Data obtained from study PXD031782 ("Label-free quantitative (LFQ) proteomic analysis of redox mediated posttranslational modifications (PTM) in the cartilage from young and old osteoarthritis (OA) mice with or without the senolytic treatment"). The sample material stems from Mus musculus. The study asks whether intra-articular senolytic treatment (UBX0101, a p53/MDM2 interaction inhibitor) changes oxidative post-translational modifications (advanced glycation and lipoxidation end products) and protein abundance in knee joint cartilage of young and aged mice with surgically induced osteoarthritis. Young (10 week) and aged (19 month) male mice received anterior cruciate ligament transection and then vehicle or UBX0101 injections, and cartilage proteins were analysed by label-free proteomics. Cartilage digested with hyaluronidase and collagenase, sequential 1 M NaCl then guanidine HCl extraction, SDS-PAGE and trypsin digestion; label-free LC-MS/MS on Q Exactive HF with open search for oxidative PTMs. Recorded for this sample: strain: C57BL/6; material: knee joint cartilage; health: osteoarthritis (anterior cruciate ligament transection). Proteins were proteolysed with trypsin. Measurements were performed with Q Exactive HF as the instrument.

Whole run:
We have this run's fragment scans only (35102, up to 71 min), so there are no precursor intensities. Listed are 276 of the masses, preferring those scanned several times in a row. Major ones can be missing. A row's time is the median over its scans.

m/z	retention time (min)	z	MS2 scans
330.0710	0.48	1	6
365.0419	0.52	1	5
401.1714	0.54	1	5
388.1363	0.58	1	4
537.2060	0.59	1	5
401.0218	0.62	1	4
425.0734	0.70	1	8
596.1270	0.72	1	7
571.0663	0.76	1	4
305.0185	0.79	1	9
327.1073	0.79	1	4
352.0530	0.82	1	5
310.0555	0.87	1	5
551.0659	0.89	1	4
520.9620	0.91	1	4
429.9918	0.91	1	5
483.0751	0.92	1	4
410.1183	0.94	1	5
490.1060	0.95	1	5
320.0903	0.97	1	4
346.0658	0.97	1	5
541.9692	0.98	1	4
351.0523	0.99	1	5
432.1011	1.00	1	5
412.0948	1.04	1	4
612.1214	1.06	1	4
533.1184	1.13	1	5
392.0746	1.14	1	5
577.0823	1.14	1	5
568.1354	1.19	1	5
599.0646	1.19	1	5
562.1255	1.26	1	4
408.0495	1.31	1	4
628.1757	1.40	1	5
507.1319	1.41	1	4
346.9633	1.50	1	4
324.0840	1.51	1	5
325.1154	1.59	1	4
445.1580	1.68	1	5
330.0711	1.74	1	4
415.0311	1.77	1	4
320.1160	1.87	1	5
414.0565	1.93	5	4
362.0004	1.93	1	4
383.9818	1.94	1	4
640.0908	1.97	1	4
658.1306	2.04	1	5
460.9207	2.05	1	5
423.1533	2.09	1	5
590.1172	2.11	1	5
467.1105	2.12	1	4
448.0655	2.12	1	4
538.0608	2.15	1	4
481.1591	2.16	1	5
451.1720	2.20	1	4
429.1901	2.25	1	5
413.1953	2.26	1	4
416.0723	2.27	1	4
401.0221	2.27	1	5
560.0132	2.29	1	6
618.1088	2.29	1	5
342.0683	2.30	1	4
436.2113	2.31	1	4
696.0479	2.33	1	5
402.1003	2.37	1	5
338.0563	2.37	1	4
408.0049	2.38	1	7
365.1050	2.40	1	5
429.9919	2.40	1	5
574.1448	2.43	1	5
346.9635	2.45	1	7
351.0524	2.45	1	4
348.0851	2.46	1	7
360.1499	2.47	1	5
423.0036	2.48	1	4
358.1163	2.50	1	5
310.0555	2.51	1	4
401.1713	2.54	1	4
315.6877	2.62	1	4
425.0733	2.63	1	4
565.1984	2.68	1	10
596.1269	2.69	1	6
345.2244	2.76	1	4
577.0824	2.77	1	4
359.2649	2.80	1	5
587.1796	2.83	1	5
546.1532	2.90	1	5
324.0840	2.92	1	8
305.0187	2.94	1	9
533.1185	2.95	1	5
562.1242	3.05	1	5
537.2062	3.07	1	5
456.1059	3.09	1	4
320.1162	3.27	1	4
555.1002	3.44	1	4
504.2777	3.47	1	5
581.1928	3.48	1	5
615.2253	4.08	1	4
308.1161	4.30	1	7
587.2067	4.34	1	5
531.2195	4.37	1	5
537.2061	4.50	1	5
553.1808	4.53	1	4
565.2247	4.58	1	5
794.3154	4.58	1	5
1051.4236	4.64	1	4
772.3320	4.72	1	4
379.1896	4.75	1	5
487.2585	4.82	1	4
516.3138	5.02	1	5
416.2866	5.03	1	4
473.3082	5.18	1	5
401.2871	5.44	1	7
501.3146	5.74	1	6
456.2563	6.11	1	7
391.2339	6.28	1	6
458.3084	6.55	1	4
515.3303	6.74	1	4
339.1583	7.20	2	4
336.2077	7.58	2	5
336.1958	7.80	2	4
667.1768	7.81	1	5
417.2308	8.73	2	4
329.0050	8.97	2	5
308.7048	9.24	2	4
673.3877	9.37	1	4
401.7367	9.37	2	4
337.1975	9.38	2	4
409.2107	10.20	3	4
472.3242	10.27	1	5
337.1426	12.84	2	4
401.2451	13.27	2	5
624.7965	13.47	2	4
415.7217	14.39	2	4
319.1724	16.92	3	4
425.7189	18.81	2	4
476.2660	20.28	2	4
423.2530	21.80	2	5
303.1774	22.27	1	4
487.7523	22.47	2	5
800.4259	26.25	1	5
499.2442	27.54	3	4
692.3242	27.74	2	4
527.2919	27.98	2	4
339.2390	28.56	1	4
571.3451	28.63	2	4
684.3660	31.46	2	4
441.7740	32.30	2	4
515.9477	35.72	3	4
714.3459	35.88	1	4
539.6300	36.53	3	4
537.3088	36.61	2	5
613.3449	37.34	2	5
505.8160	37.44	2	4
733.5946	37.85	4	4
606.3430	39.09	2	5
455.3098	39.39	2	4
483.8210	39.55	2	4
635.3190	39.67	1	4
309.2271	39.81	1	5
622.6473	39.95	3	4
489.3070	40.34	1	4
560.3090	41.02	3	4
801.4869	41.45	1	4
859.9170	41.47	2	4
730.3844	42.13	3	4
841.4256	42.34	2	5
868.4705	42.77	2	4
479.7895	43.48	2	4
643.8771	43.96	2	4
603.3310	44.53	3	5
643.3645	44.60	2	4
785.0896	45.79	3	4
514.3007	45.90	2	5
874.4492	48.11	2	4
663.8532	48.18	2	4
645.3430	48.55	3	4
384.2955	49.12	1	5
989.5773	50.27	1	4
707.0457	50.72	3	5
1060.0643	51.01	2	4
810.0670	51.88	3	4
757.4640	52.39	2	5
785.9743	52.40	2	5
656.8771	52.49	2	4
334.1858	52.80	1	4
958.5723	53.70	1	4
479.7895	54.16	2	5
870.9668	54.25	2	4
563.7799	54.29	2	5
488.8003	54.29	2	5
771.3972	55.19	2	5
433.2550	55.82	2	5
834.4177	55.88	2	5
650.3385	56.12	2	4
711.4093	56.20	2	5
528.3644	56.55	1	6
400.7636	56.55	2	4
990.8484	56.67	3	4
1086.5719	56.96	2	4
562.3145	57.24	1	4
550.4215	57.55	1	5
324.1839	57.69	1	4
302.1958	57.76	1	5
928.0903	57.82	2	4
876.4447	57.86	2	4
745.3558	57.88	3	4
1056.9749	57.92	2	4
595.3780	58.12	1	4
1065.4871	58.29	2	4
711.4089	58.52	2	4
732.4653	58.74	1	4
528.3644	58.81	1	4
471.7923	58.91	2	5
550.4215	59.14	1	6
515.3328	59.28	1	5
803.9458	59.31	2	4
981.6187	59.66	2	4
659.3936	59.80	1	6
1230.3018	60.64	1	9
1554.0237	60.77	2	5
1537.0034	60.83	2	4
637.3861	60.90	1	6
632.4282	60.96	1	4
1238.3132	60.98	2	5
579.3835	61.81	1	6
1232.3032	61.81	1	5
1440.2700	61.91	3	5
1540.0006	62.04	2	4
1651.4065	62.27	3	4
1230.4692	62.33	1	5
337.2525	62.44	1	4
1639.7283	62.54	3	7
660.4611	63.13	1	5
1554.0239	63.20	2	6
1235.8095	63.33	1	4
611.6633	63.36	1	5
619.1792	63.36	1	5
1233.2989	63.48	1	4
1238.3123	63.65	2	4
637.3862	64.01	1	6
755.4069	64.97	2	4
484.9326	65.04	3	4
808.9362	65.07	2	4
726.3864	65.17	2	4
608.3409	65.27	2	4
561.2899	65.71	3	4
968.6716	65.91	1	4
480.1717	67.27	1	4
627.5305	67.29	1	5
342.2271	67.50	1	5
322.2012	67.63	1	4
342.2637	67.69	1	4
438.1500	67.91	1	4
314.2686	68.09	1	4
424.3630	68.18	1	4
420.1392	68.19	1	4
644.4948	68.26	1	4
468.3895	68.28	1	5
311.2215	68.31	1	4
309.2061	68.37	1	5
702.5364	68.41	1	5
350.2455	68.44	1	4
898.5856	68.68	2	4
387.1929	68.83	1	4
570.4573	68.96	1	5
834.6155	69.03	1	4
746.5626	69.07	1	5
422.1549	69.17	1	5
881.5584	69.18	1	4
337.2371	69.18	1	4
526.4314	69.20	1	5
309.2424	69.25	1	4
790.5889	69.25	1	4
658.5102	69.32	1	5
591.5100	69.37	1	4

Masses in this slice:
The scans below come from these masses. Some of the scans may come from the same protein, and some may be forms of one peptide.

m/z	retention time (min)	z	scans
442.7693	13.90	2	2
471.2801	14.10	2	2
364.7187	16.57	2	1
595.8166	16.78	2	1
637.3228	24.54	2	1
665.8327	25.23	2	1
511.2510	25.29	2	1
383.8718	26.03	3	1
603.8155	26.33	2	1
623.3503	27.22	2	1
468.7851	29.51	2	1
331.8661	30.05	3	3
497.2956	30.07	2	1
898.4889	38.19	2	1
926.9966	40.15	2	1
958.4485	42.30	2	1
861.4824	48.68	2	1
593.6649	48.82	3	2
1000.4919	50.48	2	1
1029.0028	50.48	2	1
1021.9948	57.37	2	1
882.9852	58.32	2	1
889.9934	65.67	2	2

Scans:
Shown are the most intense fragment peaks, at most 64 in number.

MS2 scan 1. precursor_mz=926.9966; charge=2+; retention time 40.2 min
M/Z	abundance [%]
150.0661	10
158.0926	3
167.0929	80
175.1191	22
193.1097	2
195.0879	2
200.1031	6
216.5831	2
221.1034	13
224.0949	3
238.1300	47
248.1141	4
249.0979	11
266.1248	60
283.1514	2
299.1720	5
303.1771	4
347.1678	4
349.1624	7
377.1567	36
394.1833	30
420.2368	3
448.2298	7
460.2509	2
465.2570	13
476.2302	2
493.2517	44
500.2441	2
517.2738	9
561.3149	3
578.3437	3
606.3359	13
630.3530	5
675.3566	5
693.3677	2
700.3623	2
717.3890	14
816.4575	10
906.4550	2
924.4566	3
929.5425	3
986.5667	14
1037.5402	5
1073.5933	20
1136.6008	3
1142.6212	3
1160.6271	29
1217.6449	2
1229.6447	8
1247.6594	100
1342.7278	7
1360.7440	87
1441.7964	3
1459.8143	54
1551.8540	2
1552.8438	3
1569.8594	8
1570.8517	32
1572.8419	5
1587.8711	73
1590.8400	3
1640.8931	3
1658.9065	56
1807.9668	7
Fragment assignments: 158.0926 y1-NH3, 167.0929 a1, 175.1191 y1, 195.0879 b1, 200.1031 int. AQ, 238.1300 a2, 248.1141 b2-H2O, 266.1248 b2, 299.1720 int. AQV, 347.1678 y3, 377.1567 b3-NH3, 394.1833 b3, 460.2509 y4, 465.2570 a4, 476.2302 b4-NH3, 493.2517 b4, 500.2441 y5-NH3, 517.2738 y5, 578.3437 a5, 606.3359 b5, 630.3530 y6, 675.3566 b6-H2O, 693.3677 b6, 700.3623 y7-NH3, 717.3890 y7, 816.4575 y8, 924.4566 b9, 929.5425 y9, 986.5667 y10, 1037.5402 b10, 1073.5933 y11, 1136.6008 b11, 1142.6212 y12-H2O, 1160.6271 y12, 1229.6447 y13-H2O, 1247.6594 y13, 1342.7278 y14-H2O, 1360.7440 y14, 1441.7964 y15-H2O, 1459.8143 y15, 1569.8594 y16-H2O, 1570.8517 y16-NH3, 1587.8711 y16, 1640.8931 y17-H2O, 1658.9065 y17
Rank 1: (cam)-HAQVISSSGIVSLGIGDR (toss-up, 55%); alternatively H(cam)AQVISSSGIVSLGIGDR (long shot, 35%)

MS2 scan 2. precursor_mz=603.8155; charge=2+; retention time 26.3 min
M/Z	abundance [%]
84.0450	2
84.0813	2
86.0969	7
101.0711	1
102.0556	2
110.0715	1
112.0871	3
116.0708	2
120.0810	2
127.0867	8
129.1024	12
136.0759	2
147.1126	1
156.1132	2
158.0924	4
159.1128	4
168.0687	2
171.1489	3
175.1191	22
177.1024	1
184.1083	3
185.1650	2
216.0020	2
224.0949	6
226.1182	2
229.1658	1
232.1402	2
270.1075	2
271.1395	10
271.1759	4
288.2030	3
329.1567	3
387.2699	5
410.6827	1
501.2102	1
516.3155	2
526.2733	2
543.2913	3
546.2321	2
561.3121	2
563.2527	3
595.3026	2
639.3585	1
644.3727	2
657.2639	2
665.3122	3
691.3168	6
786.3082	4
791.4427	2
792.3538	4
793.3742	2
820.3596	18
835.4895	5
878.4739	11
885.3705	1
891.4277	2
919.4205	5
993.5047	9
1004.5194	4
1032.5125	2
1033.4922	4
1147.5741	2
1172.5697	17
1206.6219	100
Fragment assignments: 84.0450 imm E-H2O, 86.0969 imm L/I, 101.0711 imm Q, 102.0556 imm E, 112.0871 imm R-NH3, 120.0810 imm F, 158.0924 y1-NH3, 175.1191 y1, 271.1759 y2-NH3, 288.2030 y2, 329.1567 b2, 387.2699 y3, 410.6827 b6²⁺, 516.3155 y4, 546.2321 b4-NH3, 563.2527 b4, 595.3026 p-NH3²⁺, 644.3727 y5, 691.3168 b5, 791.4427 y6, 820.3596 b6, 878.4739 y7, 891.4277 a7, 919.4205 b7, 993.5047 y8, 1004.5194 a8, 1032.5125 b8, 1206.6219 p
Rank 1: (cam)-RDSFQEVLR (very likely, 85%)

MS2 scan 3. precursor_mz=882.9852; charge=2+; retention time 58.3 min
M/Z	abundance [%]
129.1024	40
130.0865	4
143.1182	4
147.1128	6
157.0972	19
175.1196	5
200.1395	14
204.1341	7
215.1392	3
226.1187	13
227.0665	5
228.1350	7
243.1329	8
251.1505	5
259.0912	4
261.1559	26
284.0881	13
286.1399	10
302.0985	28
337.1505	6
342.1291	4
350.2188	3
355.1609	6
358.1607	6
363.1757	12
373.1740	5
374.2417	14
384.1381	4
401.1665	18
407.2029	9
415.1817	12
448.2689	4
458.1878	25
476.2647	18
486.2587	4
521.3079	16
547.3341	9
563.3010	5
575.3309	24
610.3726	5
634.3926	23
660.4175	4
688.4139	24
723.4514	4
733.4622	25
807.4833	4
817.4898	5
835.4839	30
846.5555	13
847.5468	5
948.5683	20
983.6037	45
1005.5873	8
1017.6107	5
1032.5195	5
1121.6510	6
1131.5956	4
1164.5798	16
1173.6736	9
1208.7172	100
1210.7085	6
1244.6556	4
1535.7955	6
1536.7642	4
Fragment assignments: 129.1024 a1, 130.0865 y1-NH3, 147.1128 y1, 157.0972 b1, 204.1341 y2, 226.1187 int. PQ, 228.1350 int. LGG, 251.1505 int. HL, 261.1559 y3, 284.0881 int. EDG-H2O, 286.1399 b2, 302.0985 int. EDG, 350.2188 int. HLV, 363.1757 int. PQH, 373.1740 a3, 374.2417 y4, 401.1665 b3, 458.1878 b4, 476.2647 int. PQHL, 521.3079 y5, 575.3309 int. PQHLV, 634.3926 y6, 688.4139 int. PQHLVL, 733.4622 y7, 983.6037 y9, 1032.5195 b9, 1208.7172 y11, 1244.6556 b11
Rank 1: (carb)-IEDGVPQHLVLFLGGK (very likely, 90%)

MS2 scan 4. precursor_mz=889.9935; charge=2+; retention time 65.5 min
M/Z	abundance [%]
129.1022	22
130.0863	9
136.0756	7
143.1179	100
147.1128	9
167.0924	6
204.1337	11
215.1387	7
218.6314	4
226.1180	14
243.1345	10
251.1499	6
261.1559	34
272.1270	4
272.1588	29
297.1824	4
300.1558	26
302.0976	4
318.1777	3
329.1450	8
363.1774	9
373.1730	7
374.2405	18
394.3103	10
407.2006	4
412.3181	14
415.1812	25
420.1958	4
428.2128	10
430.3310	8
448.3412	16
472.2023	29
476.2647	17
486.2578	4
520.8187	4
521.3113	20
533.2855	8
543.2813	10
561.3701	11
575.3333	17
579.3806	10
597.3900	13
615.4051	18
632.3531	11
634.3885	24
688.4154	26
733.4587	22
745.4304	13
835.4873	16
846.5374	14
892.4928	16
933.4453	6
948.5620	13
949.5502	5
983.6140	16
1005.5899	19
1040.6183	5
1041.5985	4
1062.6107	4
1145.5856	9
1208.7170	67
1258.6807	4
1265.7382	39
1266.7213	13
Compared with scan 3, the neutral mass is about 14.02 Da heavier. Shared peaks include that scan's y2, y3, y4, y5, y6, y7, y9 and y11. Shifted by that mass: that scan's b2 to 300.1558, b3 to 415.1812, b4 to 472.2023, b11 to 1258.6807.
Fragment assignments: 129.1022 y1-H2O, 130.0863 y1-NH3, 143.1179 a1, 147.1128 y1, 204.1337 y2, 226.1180 int. PQ, 251.1499 int. HL, 261.1559 y3, 272.1588 a2, 300.1558 b2, 302.0976 int. EDG, 363.1774 int. PQH, 374.2405 y4, 415.1812 b3, 472.2023 b4, 476.2647 int. PQHL, 521.3113 y5, 575.3333 int. PQHLV, 634.3885 y6, 688.4154 int. PQHLVL, 733.4587 y7, 846.5374 y8, 933.4453 b8, 983.6140 y9, 1145.5856 b10, 1208.7170 y11, 1258.6807 b11
Rank 1: (cam)-IEDGVPQHLVLFLGGK (likely, 70%)

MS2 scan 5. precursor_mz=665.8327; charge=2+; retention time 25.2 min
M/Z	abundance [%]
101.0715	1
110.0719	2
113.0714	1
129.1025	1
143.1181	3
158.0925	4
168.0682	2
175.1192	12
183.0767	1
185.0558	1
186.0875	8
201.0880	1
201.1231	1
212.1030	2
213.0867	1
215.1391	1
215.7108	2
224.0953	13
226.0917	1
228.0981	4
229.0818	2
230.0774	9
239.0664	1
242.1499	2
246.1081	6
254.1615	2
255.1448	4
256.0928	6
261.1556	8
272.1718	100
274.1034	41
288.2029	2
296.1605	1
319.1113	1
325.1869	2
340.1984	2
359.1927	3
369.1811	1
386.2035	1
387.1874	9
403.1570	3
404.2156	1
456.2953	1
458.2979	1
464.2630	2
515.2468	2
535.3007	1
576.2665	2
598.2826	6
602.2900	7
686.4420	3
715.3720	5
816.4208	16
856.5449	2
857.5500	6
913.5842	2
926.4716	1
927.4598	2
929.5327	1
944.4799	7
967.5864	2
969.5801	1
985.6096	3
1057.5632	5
Fragment assignments: 101.0715 imm Q, 158.0925 y1-NH3, 175.1192 y1, 213.0867 int. DP, 215.1391 int. TI, 230.0774 int. ND, 242.1499 int. LQ, 246.1081 a2, 254.1615 y2-H2O, 255.1448 y2-NH3, 256.0928 b2-H2O, 272.1718 y2, 274.1034 b2, 359.1927 a3, 369.1811 b3-H2O, 387.1874 b3, 515.2468 b4, 598.2826 b5-H2O, 602.2900 y5, 715.3720 y6, 816.4208 y7, 1057.5632 y9
Rank 1: (cam)-TDLQTITNDPR (likely, 70%)

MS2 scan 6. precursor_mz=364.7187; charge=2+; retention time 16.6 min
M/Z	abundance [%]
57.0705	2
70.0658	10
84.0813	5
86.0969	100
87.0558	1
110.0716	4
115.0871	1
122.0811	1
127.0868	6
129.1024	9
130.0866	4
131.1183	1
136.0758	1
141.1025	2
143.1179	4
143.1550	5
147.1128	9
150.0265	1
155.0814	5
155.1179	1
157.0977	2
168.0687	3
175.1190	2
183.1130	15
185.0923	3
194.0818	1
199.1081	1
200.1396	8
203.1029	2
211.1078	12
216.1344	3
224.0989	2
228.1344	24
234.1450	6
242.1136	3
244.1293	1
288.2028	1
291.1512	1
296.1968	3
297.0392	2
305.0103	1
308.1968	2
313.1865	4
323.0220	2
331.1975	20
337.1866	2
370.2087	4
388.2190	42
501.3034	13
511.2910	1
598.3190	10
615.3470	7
Fragment assignments: 70.0658 imm P, 84.0813 imm K-NH3, 86.0969 imm L/I, 87.0558 imm N, 127.0868 int. GP-CO, 129.1024 y1-H2O, 130.0866 y1-NH3, 147.1128 y1, 155.0814 int. GP, 157.0977 int. PS-CO, 185.0923 int. PS, 200.1396 a2, 211.1078 b2-NH3, 216.1344 y2-H2O, 228.1344 b2, 234.1450 y2, 242.1136 int. GPS, 313.1865 y3-H2O, 331.1975 y3, 370.2087 y4-H2O, 388.2190 y4, 501.3034 y5, 598.3190 y6-NH3, 615.3470 y6
Rank 1: LNIGPSK (near certain, 99%)

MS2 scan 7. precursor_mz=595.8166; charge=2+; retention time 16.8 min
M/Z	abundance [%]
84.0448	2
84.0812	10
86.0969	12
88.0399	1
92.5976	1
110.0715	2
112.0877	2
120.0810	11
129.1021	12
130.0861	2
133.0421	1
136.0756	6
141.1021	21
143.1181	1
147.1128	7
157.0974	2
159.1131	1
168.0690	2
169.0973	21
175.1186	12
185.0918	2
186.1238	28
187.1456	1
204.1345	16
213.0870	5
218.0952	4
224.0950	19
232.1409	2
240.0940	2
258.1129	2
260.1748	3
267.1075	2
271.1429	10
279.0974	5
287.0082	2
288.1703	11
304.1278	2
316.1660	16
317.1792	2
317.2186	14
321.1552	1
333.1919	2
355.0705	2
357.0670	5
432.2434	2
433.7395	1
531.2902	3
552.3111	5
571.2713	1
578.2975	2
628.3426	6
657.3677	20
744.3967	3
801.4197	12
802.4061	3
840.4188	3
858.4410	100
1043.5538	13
Fragment assignments: 84.0812 imm K-NH3, 86.0969 imm L/I, 112.0877 imm R-NH3, 120.0810 imm F, 157.0974 int. SP-CO, 175.1186 y1, 185.0918 int. SP, 186.1238 int. KG, 232.1409 y2, 316.1660 b6²⁺, 333.1919 b2, 657.3677 y6, 744.3967 b7, 801.4197 y8, 840.4188 y9-H2O, 858.4410 b8
Rank 1: (cam)-FKGGSPLNTGR (toss-up, 60%); alternatively FK(cam)GGSPLNTGR (long shot, 15%)

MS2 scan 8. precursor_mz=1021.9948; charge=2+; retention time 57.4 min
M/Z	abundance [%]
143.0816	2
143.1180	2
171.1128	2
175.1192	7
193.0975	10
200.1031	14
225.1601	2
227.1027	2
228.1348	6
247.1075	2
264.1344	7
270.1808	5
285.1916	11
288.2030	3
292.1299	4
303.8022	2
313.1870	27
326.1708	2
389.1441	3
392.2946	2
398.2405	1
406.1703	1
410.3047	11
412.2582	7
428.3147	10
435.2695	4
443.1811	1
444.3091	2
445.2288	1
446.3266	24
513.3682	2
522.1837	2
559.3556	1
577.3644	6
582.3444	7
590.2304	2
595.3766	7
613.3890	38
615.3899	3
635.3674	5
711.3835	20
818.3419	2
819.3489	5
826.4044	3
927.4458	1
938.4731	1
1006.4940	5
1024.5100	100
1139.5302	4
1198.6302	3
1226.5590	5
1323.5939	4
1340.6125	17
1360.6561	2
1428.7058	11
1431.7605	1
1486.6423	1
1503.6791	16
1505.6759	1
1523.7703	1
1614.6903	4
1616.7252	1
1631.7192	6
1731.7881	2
Fragment assignments: 143.0816 b1, 143.1180 int. GL-CO, 171.1128 int. GL, 175.1192 y1, 200.1031 b2, 228.1348 int. VQ, 264.1344 int. QY-CO, 270.1808 int. GLV, 285.1916 a3, 288.2030 y2, 292.1299 int. QY, 313.1870 b3, 398.2405 int. GLVQ, 406.1703 int. QYN, 412.2582 b4, 435.2695 y3, 582.3444 y4, 711.3835 y5, 826.4044 y6, 927.4458 y7, 1006.4940 y8-H2O, 1024.5100 y8, 1139.5302 y9, 1226.5590 y10, 1323.5939 y11-NH3, 1340.6125 y11, 1486.6423 y12-NH3, 1503.6791 y12, 1614.6903 y13-NH3, 1631.7192 y13
Rank 1: (carb)-VGLVQYNSDPTDEFFLR (very likely, 85%)

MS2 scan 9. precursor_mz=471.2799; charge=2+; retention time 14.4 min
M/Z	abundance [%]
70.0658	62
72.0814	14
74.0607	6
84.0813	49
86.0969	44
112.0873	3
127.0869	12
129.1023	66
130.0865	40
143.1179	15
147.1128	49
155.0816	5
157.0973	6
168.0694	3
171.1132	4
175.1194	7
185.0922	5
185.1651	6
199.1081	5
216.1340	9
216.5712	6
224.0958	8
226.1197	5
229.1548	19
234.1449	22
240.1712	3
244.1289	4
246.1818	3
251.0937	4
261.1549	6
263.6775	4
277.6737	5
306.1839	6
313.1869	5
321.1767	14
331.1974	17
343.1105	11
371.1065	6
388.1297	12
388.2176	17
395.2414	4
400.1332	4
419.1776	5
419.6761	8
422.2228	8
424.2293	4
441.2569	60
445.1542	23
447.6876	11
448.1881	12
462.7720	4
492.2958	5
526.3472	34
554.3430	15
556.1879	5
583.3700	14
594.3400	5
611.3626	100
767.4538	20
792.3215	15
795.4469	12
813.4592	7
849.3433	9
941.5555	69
Compared with scan 6, the neutral mass is about 213.12 Da heavier. The peaks in common include scan 6's y1, y2, y3 and y4. Moved by the same mass: that scan's b2 to 441.2569 (b3 here).
Fragment assignments: 70.0658 imm P, 84.0813 imm K-NH3, 86.0969 imm L/I, 112.0873 imm R-NH3, 127.0869 int. GP-CO, 129.1023 y1-H2O, 130.0865 y1-NH3, 143.1179 int. IG-CO, 147.1128 y1, 155.0816 int. GP, 157.0973 int. PS-CO, 171.1132 int. IG, 185.0922 int. PS, 216.1340 y2-H2O, 234.1449 y2, 277.6737 b4²⁺, 306.1839 b5²⁺, 313.1869 y3-H2O, 331.1974 y3, 388.2176 y4, 424.2293 b3-NH3, 441.2569 b3, 526.3472 a4, 554.3430 b4, 583.3700 a5, 594.3400 b5-NH3, 611.3626 b5, 767.4538 a7, 795.4469 b7, 941.5555 p
Rank 1: (cam)-RLNIGPSK (likely, 70%)

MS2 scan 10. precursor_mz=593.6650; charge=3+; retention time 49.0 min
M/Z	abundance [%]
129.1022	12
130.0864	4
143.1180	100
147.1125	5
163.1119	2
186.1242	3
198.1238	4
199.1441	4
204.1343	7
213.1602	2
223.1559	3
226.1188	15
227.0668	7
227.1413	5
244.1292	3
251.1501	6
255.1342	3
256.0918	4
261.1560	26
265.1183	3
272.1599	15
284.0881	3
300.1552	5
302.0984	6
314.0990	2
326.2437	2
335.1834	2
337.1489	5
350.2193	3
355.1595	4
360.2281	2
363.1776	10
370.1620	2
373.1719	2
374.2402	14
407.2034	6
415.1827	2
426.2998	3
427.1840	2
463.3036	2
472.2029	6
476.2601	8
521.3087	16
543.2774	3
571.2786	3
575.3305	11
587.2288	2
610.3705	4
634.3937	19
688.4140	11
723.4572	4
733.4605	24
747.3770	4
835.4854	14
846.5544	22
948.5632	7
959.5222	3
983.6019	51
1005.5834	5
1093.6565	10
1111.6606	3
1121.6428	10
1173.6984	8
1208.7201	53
Compared with scan 3, the neutral mass is about 14.02 Da heavier. Recurring here: scan 3's y2, y3, y4, y5, y6, y7, y9 and y11. Moved by the same mass: that scan's b2 to 300.1552, b3 to 415.1827, b4 to 472.2029.
Fragment assignments: 129.1022 y1-H2O, 130.0864 y1-NH3, 143.1180 a1, 147.1125 y1, 186.1242 y2-H2O, 198.1238 int. PQ-CO, 204.1343 y2, 213.1602 int. LV, 223.1559 int. HL-CO, 226.1188 int. PQ, 244.1292 y3-NH3, 251.1501 int. HL, 261.1560 y3, 272.1599 a2, 284.0881 int. EDG-H2O, 300.1552 b2, 302.0984 int. EDG, 326.2437 int. LVL, 350.2193 int. HLV, 360.2281 int. VLF, 363.1776 int. PQH, 374.2402 y4, 415.1827 b3, 463.3036 int. HLVL, 472.2029 b4, 476.2601 int. PQHL, 521.3087 y5, 543.2774 a5, 571.2786 b5, 575.3305 int. PQHLV, 634.3937 y6, 688.4140 int. PQHLVL, 733.4605 y7, 983.6019 y9, 1111.6606 y10, 1208.7201 y11
Rank 1: (cam)-IEDGVPQHLVLFLGGK (likely, 75%)

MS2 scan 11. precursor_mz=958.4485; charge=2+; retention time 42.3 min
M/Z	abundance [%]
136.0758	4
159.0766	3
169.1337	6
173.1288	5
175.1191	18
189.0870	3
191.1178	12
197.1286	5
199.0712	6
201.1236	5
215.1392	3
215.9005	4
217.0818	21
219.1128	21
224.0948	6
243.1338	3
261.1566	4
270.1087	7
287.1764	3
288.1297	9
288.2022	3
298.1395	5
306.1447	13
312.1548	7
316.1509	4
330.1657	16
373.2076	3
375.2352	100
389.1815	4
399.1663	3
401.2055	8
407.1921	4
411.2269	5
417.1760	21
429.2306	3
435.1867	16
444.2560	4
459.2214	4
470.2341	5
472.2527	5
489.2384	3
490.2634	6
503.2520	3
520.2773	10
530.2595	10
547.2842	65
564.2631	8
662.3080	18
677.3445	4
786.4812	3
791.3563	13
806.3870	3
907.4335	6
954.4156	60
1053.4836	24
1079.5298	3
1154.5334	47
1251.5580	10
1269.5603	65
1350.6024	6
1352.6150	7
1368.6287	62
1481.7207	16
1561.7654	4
Fragment assignments: 136.0758 imm Y, 159.0766 int. AS, 173.1288 int. TV-CO, 175.1191 y1, 189.0870 int. SE-CO, 191.1178 a2, 199.0712 int. SE-H2O, 201.1236 int. TV, 215.1392 int. EI-CO, 217.0818 int. SE, 219.1128 b2, 243.1338 int. EI, 288.2022 y2, 298.1395 int. VDT-H2O, 306.1447 b3, 312.1548 int. SEI-H2O, 316.1509 int. VDT, 330.1657 int. SEI, 375.2352 y3, 401.2055 int. ASEI, 407.1921 a4, 417.1760 b4-H2O, 435.1867 b4, 472.2527 y4-H2O, 490.2634 y4, 530.2595 b5-H2O, 547.2842 y5, 662.3080 y6, 791.3563 y7, 954.4156 y8, 1053.4836 y9, 1154.5334 y10, 1251.5580 y11-H2O, 1269.5603 y11, 1368.6287 y12, 1481.7207 y13
Rank 1: FASEIVDTVYEDGDSIR (near certain, 99%)

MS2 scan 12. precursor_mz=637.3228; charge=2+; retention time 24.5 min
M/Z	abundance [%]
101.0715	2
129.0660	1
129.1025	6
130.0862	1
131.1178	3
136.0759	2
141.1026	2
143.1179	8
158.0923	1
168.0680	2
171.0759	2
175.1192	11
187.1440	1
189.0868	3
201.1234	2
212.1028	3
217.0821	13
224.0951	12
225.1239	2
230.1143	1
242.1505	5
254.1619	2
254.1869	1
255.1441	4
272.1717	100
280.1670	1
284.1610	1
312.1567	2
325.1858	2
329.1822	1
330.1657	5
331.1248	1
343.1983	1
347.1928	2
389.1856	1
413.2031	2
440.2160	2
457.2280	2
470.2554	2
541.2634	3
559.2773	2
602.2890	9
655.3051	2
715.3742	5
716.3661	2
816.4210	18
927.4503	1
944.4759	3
Fragment assignments: 101.0715 imm Q, 158.0923 y1-NH3, 175.1192 y1, 189.0868 a2, 212.1028 int. QT-H2O, 217.0821 b2, 230.1143 int. QT, 242.1505 int. LQ, 254.1619 y2-H2O, 255.1441 y2-NH3, 272.1717 y2, 312.1567 b3-H2O, 325.1858 int. LQT-H2O, 329.1822 int. ITN, 330.1657 b3, 331.1248 int. TND, 343.1983 int. LQT, 440.2160 b4-H2O, 541.2634 b5-H2O, 559.2773 b5, 602.2890 y5, 715.3742 y6, 816.4210 y7, 927.4503 y8-NH3, 944.4759 y8
Rank 1: TDLQTITNDPR (near certain, 99%)

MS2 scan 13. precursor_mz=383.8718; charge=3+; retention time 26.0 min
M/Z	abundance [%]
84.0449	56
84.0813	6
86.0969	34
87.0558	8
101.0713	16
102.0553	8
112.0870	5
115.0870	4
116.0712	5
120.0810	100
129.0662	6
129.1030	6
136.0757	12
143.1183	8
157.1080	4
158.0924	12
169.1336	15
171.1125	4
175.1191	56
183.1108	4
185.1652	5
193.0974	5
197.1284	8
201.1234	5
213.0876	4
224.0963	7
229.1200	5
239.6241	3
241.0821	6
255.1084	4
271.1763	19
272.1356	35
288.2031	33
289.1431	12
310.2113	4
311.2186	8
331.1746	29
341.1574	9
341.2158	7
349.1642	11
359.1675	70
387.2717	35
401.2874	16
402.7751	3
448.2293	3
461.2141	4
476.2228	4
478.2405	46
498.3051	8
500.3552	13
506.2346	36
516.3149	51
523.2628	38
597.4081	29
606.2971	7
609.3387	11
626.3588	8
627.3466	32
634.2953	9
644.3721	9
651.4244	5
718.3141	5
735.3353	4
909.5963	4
Against scan 2, this peptide measures about 57.02 Da lighter. The peaks in common include that scan's y1, y2, y3, y4 and y5. Shifted by that mass: that scan's b2 to 272.1356, b4 to 506.2346, b5 to 634.2953.
Fragment assignments: 84.0449 imm E-H2O, 86.0969 imm L/I, 101.0713 imm Q, 102.0553 imm E, 112.0870 imm R-NH3, 120.0810 imm F, 157.1080 y1-H2O, 158.0924 y1-NH3, 175.1191 y1, 201.1234 int. EV-CO, 229.1200 int. EV, 255.1084 b2-NH3, 271.1763 y2-NH3, 272.1356 b2, 288.2031 y2, 331.1746 a3, 341.1574 b3-H2O, 359.1675 b3, 387.2717 y3, 478.2405 a4, 498.3051 y4-H2O, 506.2346 b4, 516.3149 y4, 606.2971 a5, 626.3588 y5-H2O, 627.3466 y5-NH3, 634.2953 b5, 644.3721 y5
Rank 1: RDSFQEVLR (near certain, 99%)

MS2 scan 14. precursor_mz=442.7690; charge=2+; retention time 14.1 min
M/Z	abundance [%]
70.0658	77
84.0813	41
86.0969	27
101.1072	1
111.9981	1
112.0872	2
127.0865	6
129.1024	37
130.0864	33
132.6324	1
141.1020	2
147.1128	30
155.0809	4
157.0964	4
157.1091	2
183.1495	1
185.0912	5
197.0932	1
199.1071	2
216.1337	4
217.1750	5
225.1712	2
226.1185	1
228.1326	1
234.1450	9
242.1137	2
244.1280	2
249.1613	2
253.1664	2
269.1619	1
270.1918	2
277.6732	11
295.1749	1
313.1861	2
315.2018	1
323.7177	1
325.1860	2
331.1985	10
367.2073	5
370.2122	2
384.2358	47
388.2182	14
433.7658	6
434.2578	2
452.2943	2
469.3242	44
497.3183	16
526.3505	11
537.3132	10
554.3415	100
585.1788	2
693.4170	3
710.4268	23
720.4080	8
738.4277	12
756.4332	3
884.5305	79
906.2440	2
Relative to scan 6, the neutral mass is about 156.10 Da heavier. Shared peaks include scan 6's y1, y2, y3 and y4. Moved by the same mass: scan 6's b2 to 384.2358 (b3 here).
Fragment assignments: 70.0658 imm P, 84.0813 imm K-NH3, 86.0969 imm L/I, 101.1072 imm K, 112.0872 imm R-NH3, 127.0865 int. GP-CO, 129.1024 y1-H2O, 130.0864 y1-NH3, 147.1128 y1, 155.0809 int. GP, 157.0964 int. PS-CO, 185.0912 int. PS, 216.1337 y2-H2O, 228.1326 int. LN, 234.1450 y2, 242.1137 int. GPS, 249.1613 b4²⁺, 253.1664 b2-NH3, 269.1619 b5-NH3²⁺, 270.1918 b2, 277.6732 b5²⁺, 313.1861 y3-H2O, 331.1985 y3, 367.2073 b3-NH3, 370.2122 y4-H2O, 384.2358 b3, 388.2182 y4, 433.7658 p-H2O²⁺, 434.2578 p-NH3²⁺, 469.3242 a4, 497.3183 b4, 537.3132 b5-NH3, 554.3415 b5, 710.4268 y7-H2O, 720.4080 b7-H2O, 738.4277 b7, 884.5305 p
Rank 1: RLNIGPSK (near certain, 99%)

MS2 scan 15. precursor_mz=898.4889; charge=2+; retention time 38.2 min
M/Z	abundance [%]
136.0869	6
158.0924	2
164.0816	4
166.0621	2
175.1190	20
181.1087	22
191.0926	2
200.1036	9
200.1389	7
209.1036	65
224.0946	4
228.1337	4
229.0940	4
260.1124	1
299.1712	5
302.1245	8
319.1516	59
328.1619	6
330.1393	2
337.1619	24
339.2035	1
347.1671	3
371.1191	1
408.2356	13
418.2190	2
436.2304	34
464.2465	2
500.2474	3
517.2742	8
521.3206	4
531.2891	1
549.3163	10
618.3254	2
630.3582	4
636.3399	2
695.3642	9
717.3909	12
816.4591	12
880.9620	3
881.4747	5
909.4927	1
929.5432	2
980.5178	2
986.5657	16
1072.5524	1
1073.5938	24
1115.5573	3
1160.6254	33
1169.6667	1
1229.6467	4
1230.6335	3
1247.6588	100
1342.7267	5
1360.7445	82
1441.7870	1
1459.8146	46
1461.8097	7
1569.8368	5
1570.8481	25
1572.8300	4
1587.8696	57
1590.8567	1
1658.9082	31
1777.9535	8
Fragment assignments: 158.0924 y1-NH3, 175.1190 y1, 181.1087 a2, 191.0926 b2-H2O, 200.1036 int. AQ, 200.1389 int. QV-CO, 209.1036 b2, 228.1337 int. QV, 299.1712 int. AQV, 319.1516 b3-H2O, 330.1393 y3-NH3, 337.1619 b3, 347.1671 y3, 408.2356 a4, 418.2190 b4-H2O, 436.2304 b4, 500.2474 y5-NH3, 517.2742 y5, 521.3206 a5, 531.2891 b11-H2O²⁺, 549.3163 b5, 630.3582 y6, 717.3909 y7, 816.4591 y8, 929.5432 y9, 980.5178 b10, 986.5657 y10, 1073.5938 y11, 1160.6254 y12, 1229.6467 y13-H2O, 1230.6335 y13-NH3, 1247.6588 y13, 1342.7267 y14-H2O, 1360.7445 y14, 1459.8146 y15, 1570.8481 y16-NH3, 1587.8696 y16, 1658.9082 y17
Rank 1: HAQVISSSGIVSLGIGDR (near certain, 99%)

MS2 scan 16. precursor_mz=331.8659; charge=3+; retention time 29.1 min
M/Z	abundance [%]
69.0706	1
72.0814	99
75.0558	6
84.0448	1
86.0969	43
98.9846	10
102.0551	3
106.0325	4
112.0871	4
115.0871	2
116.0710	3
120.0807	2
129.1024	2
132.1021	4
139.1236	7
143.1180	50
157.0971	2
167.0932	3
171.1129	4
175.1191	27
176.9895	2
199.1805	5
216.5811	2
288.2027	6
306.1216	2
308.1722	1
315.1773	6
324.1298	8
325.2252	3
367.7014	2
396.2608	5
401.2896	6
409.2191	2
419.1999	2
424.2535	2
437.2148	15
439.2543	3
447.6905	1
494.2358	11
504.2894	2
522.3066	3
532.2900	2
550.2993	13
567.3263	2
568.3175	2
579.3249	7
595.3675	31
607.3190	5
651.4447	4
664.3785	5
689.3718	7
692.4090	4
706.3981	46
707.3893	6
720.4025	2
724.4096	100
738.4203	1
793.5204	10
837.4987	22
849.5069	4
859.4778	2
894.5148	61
Fragment assignments: 72.0814 imm V, 84.0448 imm E-H2O, 86.0969 imm L/I, 102.0551 imm E, 112.0871 imm R-NH3, 129.1024 a2, 143.1180 int. GI-CO, 157.0971 b2, 171.1129 int. GI, 175.1191 y1, 288.2027 y2, 306.1216 int. EH(cam)-H2O, 308.1722 int. H(cam)L, 324.1298 int. EH(cam), 401.2896 y3, 437.2148 int. IEH(cam), 494.2358 int. GIEH(cam), 550.2993 int. IEH(cam)L, 595.3675 y4, 707.3893 y5-NH3, 724.4096 y5, 837.4987 y6, 894.5148 y7
Rank 1: VGIEH(cam)LLR (likely, 75%)

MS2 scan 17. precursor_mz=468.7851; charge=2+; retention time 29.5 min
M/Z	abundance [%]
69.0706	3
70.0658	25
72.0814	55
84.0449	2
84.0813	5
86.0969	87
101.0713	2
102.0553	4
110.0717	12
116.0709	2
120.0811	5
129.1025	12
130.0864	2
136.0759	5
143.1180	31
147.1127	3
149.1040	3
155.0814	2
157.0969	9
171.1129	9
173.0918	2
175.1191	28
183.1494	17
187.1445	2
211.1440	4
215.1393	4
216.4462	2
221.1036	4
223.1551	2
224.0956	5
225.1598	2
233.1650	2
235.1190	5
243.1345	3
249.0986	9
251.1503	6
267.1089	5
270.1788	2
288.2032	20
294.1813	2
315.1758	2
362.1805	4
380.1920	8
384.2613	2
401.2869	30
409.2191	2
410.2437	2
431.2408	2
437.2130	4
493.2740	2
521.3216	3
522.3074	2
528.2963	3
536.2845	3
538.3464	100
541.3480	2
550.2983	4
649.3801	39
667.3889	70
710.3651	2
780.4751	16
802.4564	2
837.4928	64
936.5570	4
Fragment assignments: 72.0814 imm V, 84.0449 imm E-H2O, 86.0969 imm L/I, 102.0553 imm E, 110.0717 imm H, 129.1025 a2, 143.1180 int. GI-CO, 157.0969 b2, 171.1129 int. GI, 175.1191 y1, 215.1393 int. IE-CO, 223.1551 int. HL-CO, 243.1345 int. IE, 249.0986 int. EH-H2O, 251.1503 int. HL, 267.1089 int. EH, 270.1788 b3, 288.2032 y2, 362.1805 int. IEH-H2O, 380.1920 int. IEH, 384.2613 y3-NH3, 401.2869 y3, 410.2437 y7-H2O²⁺, 437.2130 int. GIEH, 493.2740 int. IEHL, 521.3216 y4-NH3, 536.2845 b5, 538.3464 y4, 649.3801 y5-H2O, 667.3889 y5, 780.4751 y6, 837.4928 y7, 936.5570 p
Rank 1: VGIEHLLR (near certain, 99%)

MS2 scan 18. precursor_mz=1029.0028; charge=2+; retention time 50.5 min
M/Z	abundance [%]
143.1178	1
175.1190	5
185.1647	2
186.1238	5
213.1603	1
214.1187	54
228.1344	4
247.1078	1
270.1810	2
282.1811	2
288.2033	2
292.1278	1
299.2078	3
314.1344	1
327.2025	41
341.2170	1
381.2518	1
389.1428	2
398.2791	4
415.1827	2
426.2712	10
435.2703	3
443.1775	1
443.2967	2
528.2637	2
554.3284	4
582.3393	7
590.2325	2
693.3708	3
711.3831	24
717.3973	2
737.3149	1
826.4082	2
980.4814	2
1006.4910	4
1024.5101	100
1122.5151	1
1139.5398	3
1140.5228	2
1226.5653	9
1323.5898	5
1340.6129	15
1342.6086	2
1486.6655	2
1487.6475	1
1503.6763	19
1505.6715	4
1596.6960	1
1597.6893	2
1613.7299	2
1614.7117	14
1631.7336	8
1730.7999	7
Against scan 8, the neutral mass is about 14.02 Da heavier. Shared peaks include that scan's y5, y6, y8, y9, y10, y11, y12 and y13. Moved by the same mass: that scan's b2 to 214.1187, b3 to 327.2025, b4 to 426.2712.
Fragment assignments: 175.1190 y1, 185.1647 int. LV-CO, 186.1238 a2, 213.1603 int. LV, 214.1187 b2, 228.1344 int. VQ, 270.1810 int. GLV, 288.2033 y2, 292.1278 int. QY, 299.2078 a3, 314.1344 int. DPT, 327.2025 b3, 341.2170 int. LVQ, 398.2791 a4, 426.2712 b4, 435.2703 y3, 443.1775 int. PTDE, 554.3284 b5, 582.3393 y4, 693.3708 y5-H2O, 711.3831 y5, 717.3973 b6, 737.3149 int. PTDEFF, 826.4082 y6, 1006.4910 y8-H2O, 1024.5101 y8, 1122.5151 y9-NH3, 1139.5398 y9, 1226.5653 y10, 1323.5898 y11-NH3, 1340.6129 y11, 1503.6763 y12, 1613.7299 y13-H2O, 1614.7117 y13-NH3, 1631.7336 y13, 1730.7999 y14
Rank 1: (cam)-VGLVQYNSDPTDEFFLR (likely, 75%)

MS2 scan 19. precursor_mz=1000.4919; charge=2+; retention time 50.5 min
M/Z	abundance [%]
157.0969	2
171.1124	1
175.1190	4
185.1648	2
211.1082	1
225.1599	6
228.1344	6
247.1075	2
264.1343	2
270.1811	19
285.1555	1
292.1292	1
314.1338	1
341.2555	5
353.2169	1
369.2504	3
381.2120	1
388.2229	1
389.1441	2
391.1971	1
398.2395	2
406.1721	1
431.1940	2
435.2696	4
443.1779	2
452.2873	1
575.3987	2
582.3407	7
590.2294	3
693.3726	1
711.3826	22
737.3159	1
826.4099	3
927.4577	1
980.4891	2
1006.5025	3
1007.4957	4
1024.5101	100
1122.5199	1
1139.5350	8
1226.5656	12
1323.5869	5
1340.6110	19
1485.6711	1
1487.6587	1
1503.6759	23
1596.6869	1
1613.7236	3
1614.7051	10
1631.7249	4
Compared with scan 8, the neutral mass is about 43.01 Da lighter. Recurring here: scan 8's y6, y7, y8, y9, y10, y11, y12 and y13. Moved by the same mass: that scan's b2 to 157.0969, b3 to 270.1811, b4 to 369.2504.
Fragment assignments: 157.0969 b2, 171.1124 int. GL, 175.1190 y1, 228.1344 int. VQ, 264.1343 int. QY-CO, 270.1811 b3, 292.1292 int. QY, 314.1338 int. DPT, 341.2555 a4, 369.2504 b4, 391.1971 int. VQY, 398.2395 int. GLVQ, 406.1721 int. QYN, 435.2696 y3, 443.1779 int. PTDE, 582.3407 y4, 693.3726 y5-H2O, 711.3826 y5, 737.3159 int. PTDEFF, 826.4099 y6, 927.4577 y7, 1006.5025 y8-H2O, 1024.5101 y8, 1122.5199 y9-NH3, 1139.5350 y9, 1226.5656 y10, 1323.5869 y11-NH3, 1340.6110 y11, 1485.6711 y12-H2O, 1503.6759 y12, 1613.7236 y13-H2O, 1614.7051 y13-NH3, 1631.7249 y13
Rank 1: VGLVQYNSDPTDEFFLR (near certain, 99%)

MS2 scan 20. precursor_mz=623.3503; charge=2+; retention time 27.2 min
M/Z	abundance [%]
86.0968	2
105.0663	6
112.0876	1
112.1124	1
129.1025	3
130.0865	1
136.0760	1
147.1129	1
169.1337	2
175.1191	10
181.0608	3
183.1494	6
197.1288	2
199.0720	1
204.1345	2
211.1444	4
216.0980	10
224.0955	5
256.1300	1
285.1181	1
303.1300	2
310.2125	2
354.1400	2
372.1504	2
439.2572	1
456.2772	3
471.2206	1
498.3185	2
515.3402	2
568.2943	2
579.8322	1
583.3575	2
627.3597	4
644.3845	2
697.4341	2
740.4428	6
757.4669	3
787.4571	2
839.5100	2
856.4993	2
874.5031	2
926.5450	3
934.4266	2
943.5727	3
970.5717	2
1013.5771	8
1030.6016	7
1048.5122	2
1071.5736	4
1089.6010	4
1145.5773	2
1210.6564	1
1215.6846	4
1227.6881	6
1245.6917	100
Fragment assignments: 86.0968 imm L/I, 112.0876 imm R-NH3, 175.1191 y1, 199.0720 b2-NH3, 216.0980 b2, 285.1181 b3-H2O, 303.1300 b3, 372.1504 b4-H2O, 471.2206 b5-H2O, 498.3185 y4-NH3, 515.3402 y4, 579.8322 y10²⁺, 627.3597 y5-NH3, 644.3845 y5, 740.4428 y6-NH3, 757.4669 y6, 839.5100 y7-NH3, 926.5450 y8-NH3, 943.5727 y8, 1013.5771 y9-NH3, 1030.6016 y9, 1071.5736 b10, 1245.6917 p
Rank 1: SQSSVLEAIRR (near certain, 99%)

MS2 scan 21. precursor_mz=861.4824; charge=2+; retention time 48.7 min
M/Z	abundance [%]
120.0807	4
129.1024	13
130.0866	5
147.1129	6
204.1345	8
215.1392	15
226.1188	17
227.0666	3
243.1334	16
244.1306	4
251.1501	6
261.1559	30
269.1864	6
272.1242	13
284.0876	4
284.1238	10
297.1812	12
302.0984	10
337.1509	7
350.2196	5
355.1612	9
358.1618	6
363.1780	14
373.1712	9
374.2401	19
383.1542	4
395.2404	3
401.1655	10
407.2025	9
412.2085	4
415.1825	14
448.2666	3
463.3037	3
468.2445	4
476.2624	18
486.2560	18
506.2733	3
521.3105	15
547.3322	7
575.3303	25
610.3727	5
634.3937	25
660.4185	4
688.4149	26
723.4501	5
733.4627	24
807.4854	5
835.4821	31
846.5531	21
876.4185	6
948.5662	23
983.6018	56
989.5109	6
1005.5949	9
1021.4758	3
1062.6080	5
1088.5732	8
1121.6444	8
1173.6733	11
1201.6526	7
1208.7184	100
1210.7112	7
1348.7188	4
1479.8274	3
Compared with scan 3, the neutral mass is about 43.01 Da lighter. Recurring here: that scan's y2, y3, y4, y5, y6, y7, y9 and y11. Moved by the same mass: scan 3's b2 to 243.1334, b3 to 358.1618, b4 to 415.1825, b9 to 989.5109, b11 to 1201.6526.
Fragment assignments: 120.0807 imm F, 129.1024 y1-H2O, 130.0866 y1-NH3, 147.1129 y1, 204.1345 y2, 215.1392 a2, 226.1188 int. PQ, 243.1334 b2, 244.1306 y3-NH3, 251.1501 int. HL, 261.1559 y3, 272.1242 int. DGV, 284.0876 int. EDG-H2O, 302.0984 int. EDG, 350.2196 int. HLV, 358.1618 b3, 363.1780 int. PQH, 374.2401 y4, 401.1655 int. EDGV, 415.1825 b4, 463.3037 int. HLVL, 476.2624 int. PQHL, 486.2560 b9-H2O²⁺, 521.3105 y5, 575.3303 int. PQHLV, 634.3937 y6, 688.4149 int. PQHLVL, 733.4627 y7, 846.5531 y8, 876.4185 b8, 983.6018 y9, 989.5109 b9, 1088.5732 b10, 1201.6526 b11, 1208.7184 y11, 1348.7188 b12, 1479.8274 y14
Rank 1: IEDGVPQHLVLFLGGK (near certain, 99%)

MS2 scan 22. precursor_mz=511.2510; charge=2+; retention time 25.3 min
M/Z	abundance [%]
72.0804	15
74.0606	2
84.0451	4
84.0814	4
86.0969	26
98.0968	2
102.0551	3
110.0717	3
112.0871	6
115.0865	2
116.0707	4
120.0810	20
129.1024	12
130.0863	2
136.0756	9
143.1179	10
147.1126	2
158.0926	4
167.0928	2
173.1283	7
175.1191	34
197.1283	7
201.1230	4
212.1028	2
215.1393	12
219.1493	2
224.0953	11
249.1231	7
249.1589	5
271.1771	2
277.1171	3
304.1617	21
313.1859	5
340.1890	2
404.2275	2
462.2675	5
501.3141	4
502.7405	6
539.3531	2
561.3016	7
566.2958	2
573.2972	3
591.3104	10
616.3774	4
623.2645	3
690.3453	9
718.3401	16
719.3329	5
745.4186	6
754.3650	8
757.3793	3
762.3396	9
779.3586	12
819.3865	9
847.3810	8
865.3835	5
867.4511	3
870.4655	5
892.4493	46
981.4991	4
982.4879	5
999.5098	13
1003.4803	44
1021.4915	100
Fragment assignments: 84.0451 imm E-H2O, 86.0969 imm L/I, 102.0551 imm E, 112.0871 imm R-NH3, 158.0926 y1-NH3, 175.1191 y1, 304.1617 y2, 502.7405 p-NH3²⁺, 690.3453 a6, 718.3401 b6, 757.3793 y6, 819.3865 a7, 847.3810 b7, 870.4655 y7, 1021.4915 p
Rank 1: ELPNIEER + a sodium ion in place of a proton (+21.982 Da) (site open) (very likely, 90%)

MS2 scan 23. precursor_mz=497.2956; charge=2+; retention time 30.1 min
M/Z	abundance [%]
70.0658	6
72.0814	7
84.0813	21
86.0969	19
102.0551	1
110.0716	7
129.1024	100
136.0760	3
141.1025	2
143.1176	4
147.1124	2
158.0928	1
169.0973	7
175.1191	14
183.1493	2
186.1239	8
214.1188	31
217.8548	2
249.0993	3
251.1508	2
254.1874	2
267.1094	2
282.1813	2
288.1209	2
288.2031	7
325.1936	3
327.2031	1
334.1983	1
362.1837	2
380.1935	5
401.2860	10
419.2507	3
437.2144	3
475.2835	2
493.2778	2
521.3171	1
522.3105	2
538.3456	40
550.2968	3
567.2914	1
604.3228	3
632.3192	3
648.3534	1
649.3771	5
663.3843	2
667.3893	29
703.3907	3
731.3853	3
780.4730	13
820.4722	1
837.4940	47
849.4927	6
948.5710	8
Against scan 17, this peptide measures about 57.02 Da heavier. The peaks in common include that scan's y1, y2, y3, y4, y5, y6 and y7. Moved by the same mass: scan 17's b2 to 214.1188, b3 to 327.2031.
Fragment assignments: 72.0814 imm V, 86.0969 imm L/I, 102.0551 imm E, 110.0716 imm H, 129.1024 a1, 158.0928 y1-NH3, 175.1191 y1, 186.1239 a2, 214.1188 b2, 249.0993 int. EH-H2O, 251.1508 int. HL, 267.1094 int. EH, 288.2031 y2, 325.1936 y5-H2O²⁺, 327.2031 b3, 334.1983 y5²⁺, 362.1837 int. IEH-H2O, 380.1935 int. IEH, 401.2860 y3, 419.2507 y7²⁺, 437.2144 int. GIEH, 493.2778 int. IEHL, 521.3171 y4-NH3, 538.3456 y4, 649.3771 y5-H2O, 667.3893 y5, 780.4730 y6, 820.4722 y7-NH3, 837.4940 y7
Rank 1: (cam)-VGIEHLLR (very likely, 85%)

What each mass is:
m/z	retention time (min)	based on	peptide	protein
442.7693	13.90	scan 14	RLNIGPSK	Col6a3
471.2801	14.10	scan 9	(cam)-RLNIGPSK (uncertain)	Col6a3, if the peptide is right
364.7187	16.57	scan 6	LNIGPSK	Col6a3
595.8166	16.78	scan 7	(cam)-FKGGSPLNTGR (uncertain)	Col6a3, if the peptide is right
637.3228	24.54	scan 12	TDLQTITNDPR	Col6a3
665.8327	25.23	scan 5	(cam)-TDLQTITNDPR (uncertain)	Col6a3, if the peptide is right
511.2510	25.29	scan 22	ELPNIEER, carrying a sodium ion in place of a proton (+21.982 Da) at an undetermined site	Col6a3
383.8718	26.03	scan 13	RDSFQEVLR	Col6a3
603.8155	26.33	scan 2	(cam)-RDSFQEVLR	Col6a3
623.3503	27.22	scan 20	SQSSVLEAIRR	Col6a3
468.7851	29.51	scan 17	VGIEHLLR	Col6a3
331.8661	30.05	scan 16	VGIEH(cam)LLR (uncertain)	Col6a3, if the peptide is right
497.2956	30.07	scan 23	(cam)-VGIEHLLR	Col6a3
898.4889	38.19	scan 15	HAQVISSSGIVSLGIGDR	Col6a3
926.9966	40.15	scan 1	(cam)-HAQVISSSGIVSLGIGDR (site uncertain)	Col6a3
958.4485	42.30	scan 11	FASEIVDTVYEDGDSIR	Col6a3
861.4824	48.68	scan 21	IEDGVPQHLVLFLGGK	Col6a3
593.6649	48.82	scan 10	(cam)-IEDGVPQHLVLFLGGK (uncertain)	Col6a3, if the peptide is right
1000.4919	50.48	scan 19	VGLVQYNSDPTDEFFLR	Col6a3
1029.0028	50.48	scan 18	(cam)-VGLVQYNSDPTDEFFLR (uncertain)	Col6a3, if the peptide is right
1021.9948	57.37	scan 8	(carb)-VGLVQYNSDPTDEFFLR	Col6a3
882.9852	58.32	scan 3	(carb)-IEDGVPQHLVLFLGGK	Col6a3
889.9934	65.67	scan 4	(cam)-IEDGVPQHLVLFLGGK (uncertain)	Col6a3, if the peptide is right

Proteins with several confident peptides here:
- Scans 1, 2, 3, 6, 8, 11, 12, 13, 14, 15, 17, 19, 20, 21, 22 and 23: 11 peptides of Collagen alpha-3(VI) chain (Col6a3, E9PWQ3). These scans cover residues 1462-1469, 1492-1502, 1533-1548, 1556-1573, 1578-1588, 1598-1605, 1649-1691 and 1718-1725 of its 3284 residues. Scans 4, 5, 7, 9, 10, 16 and 18 may belong here too.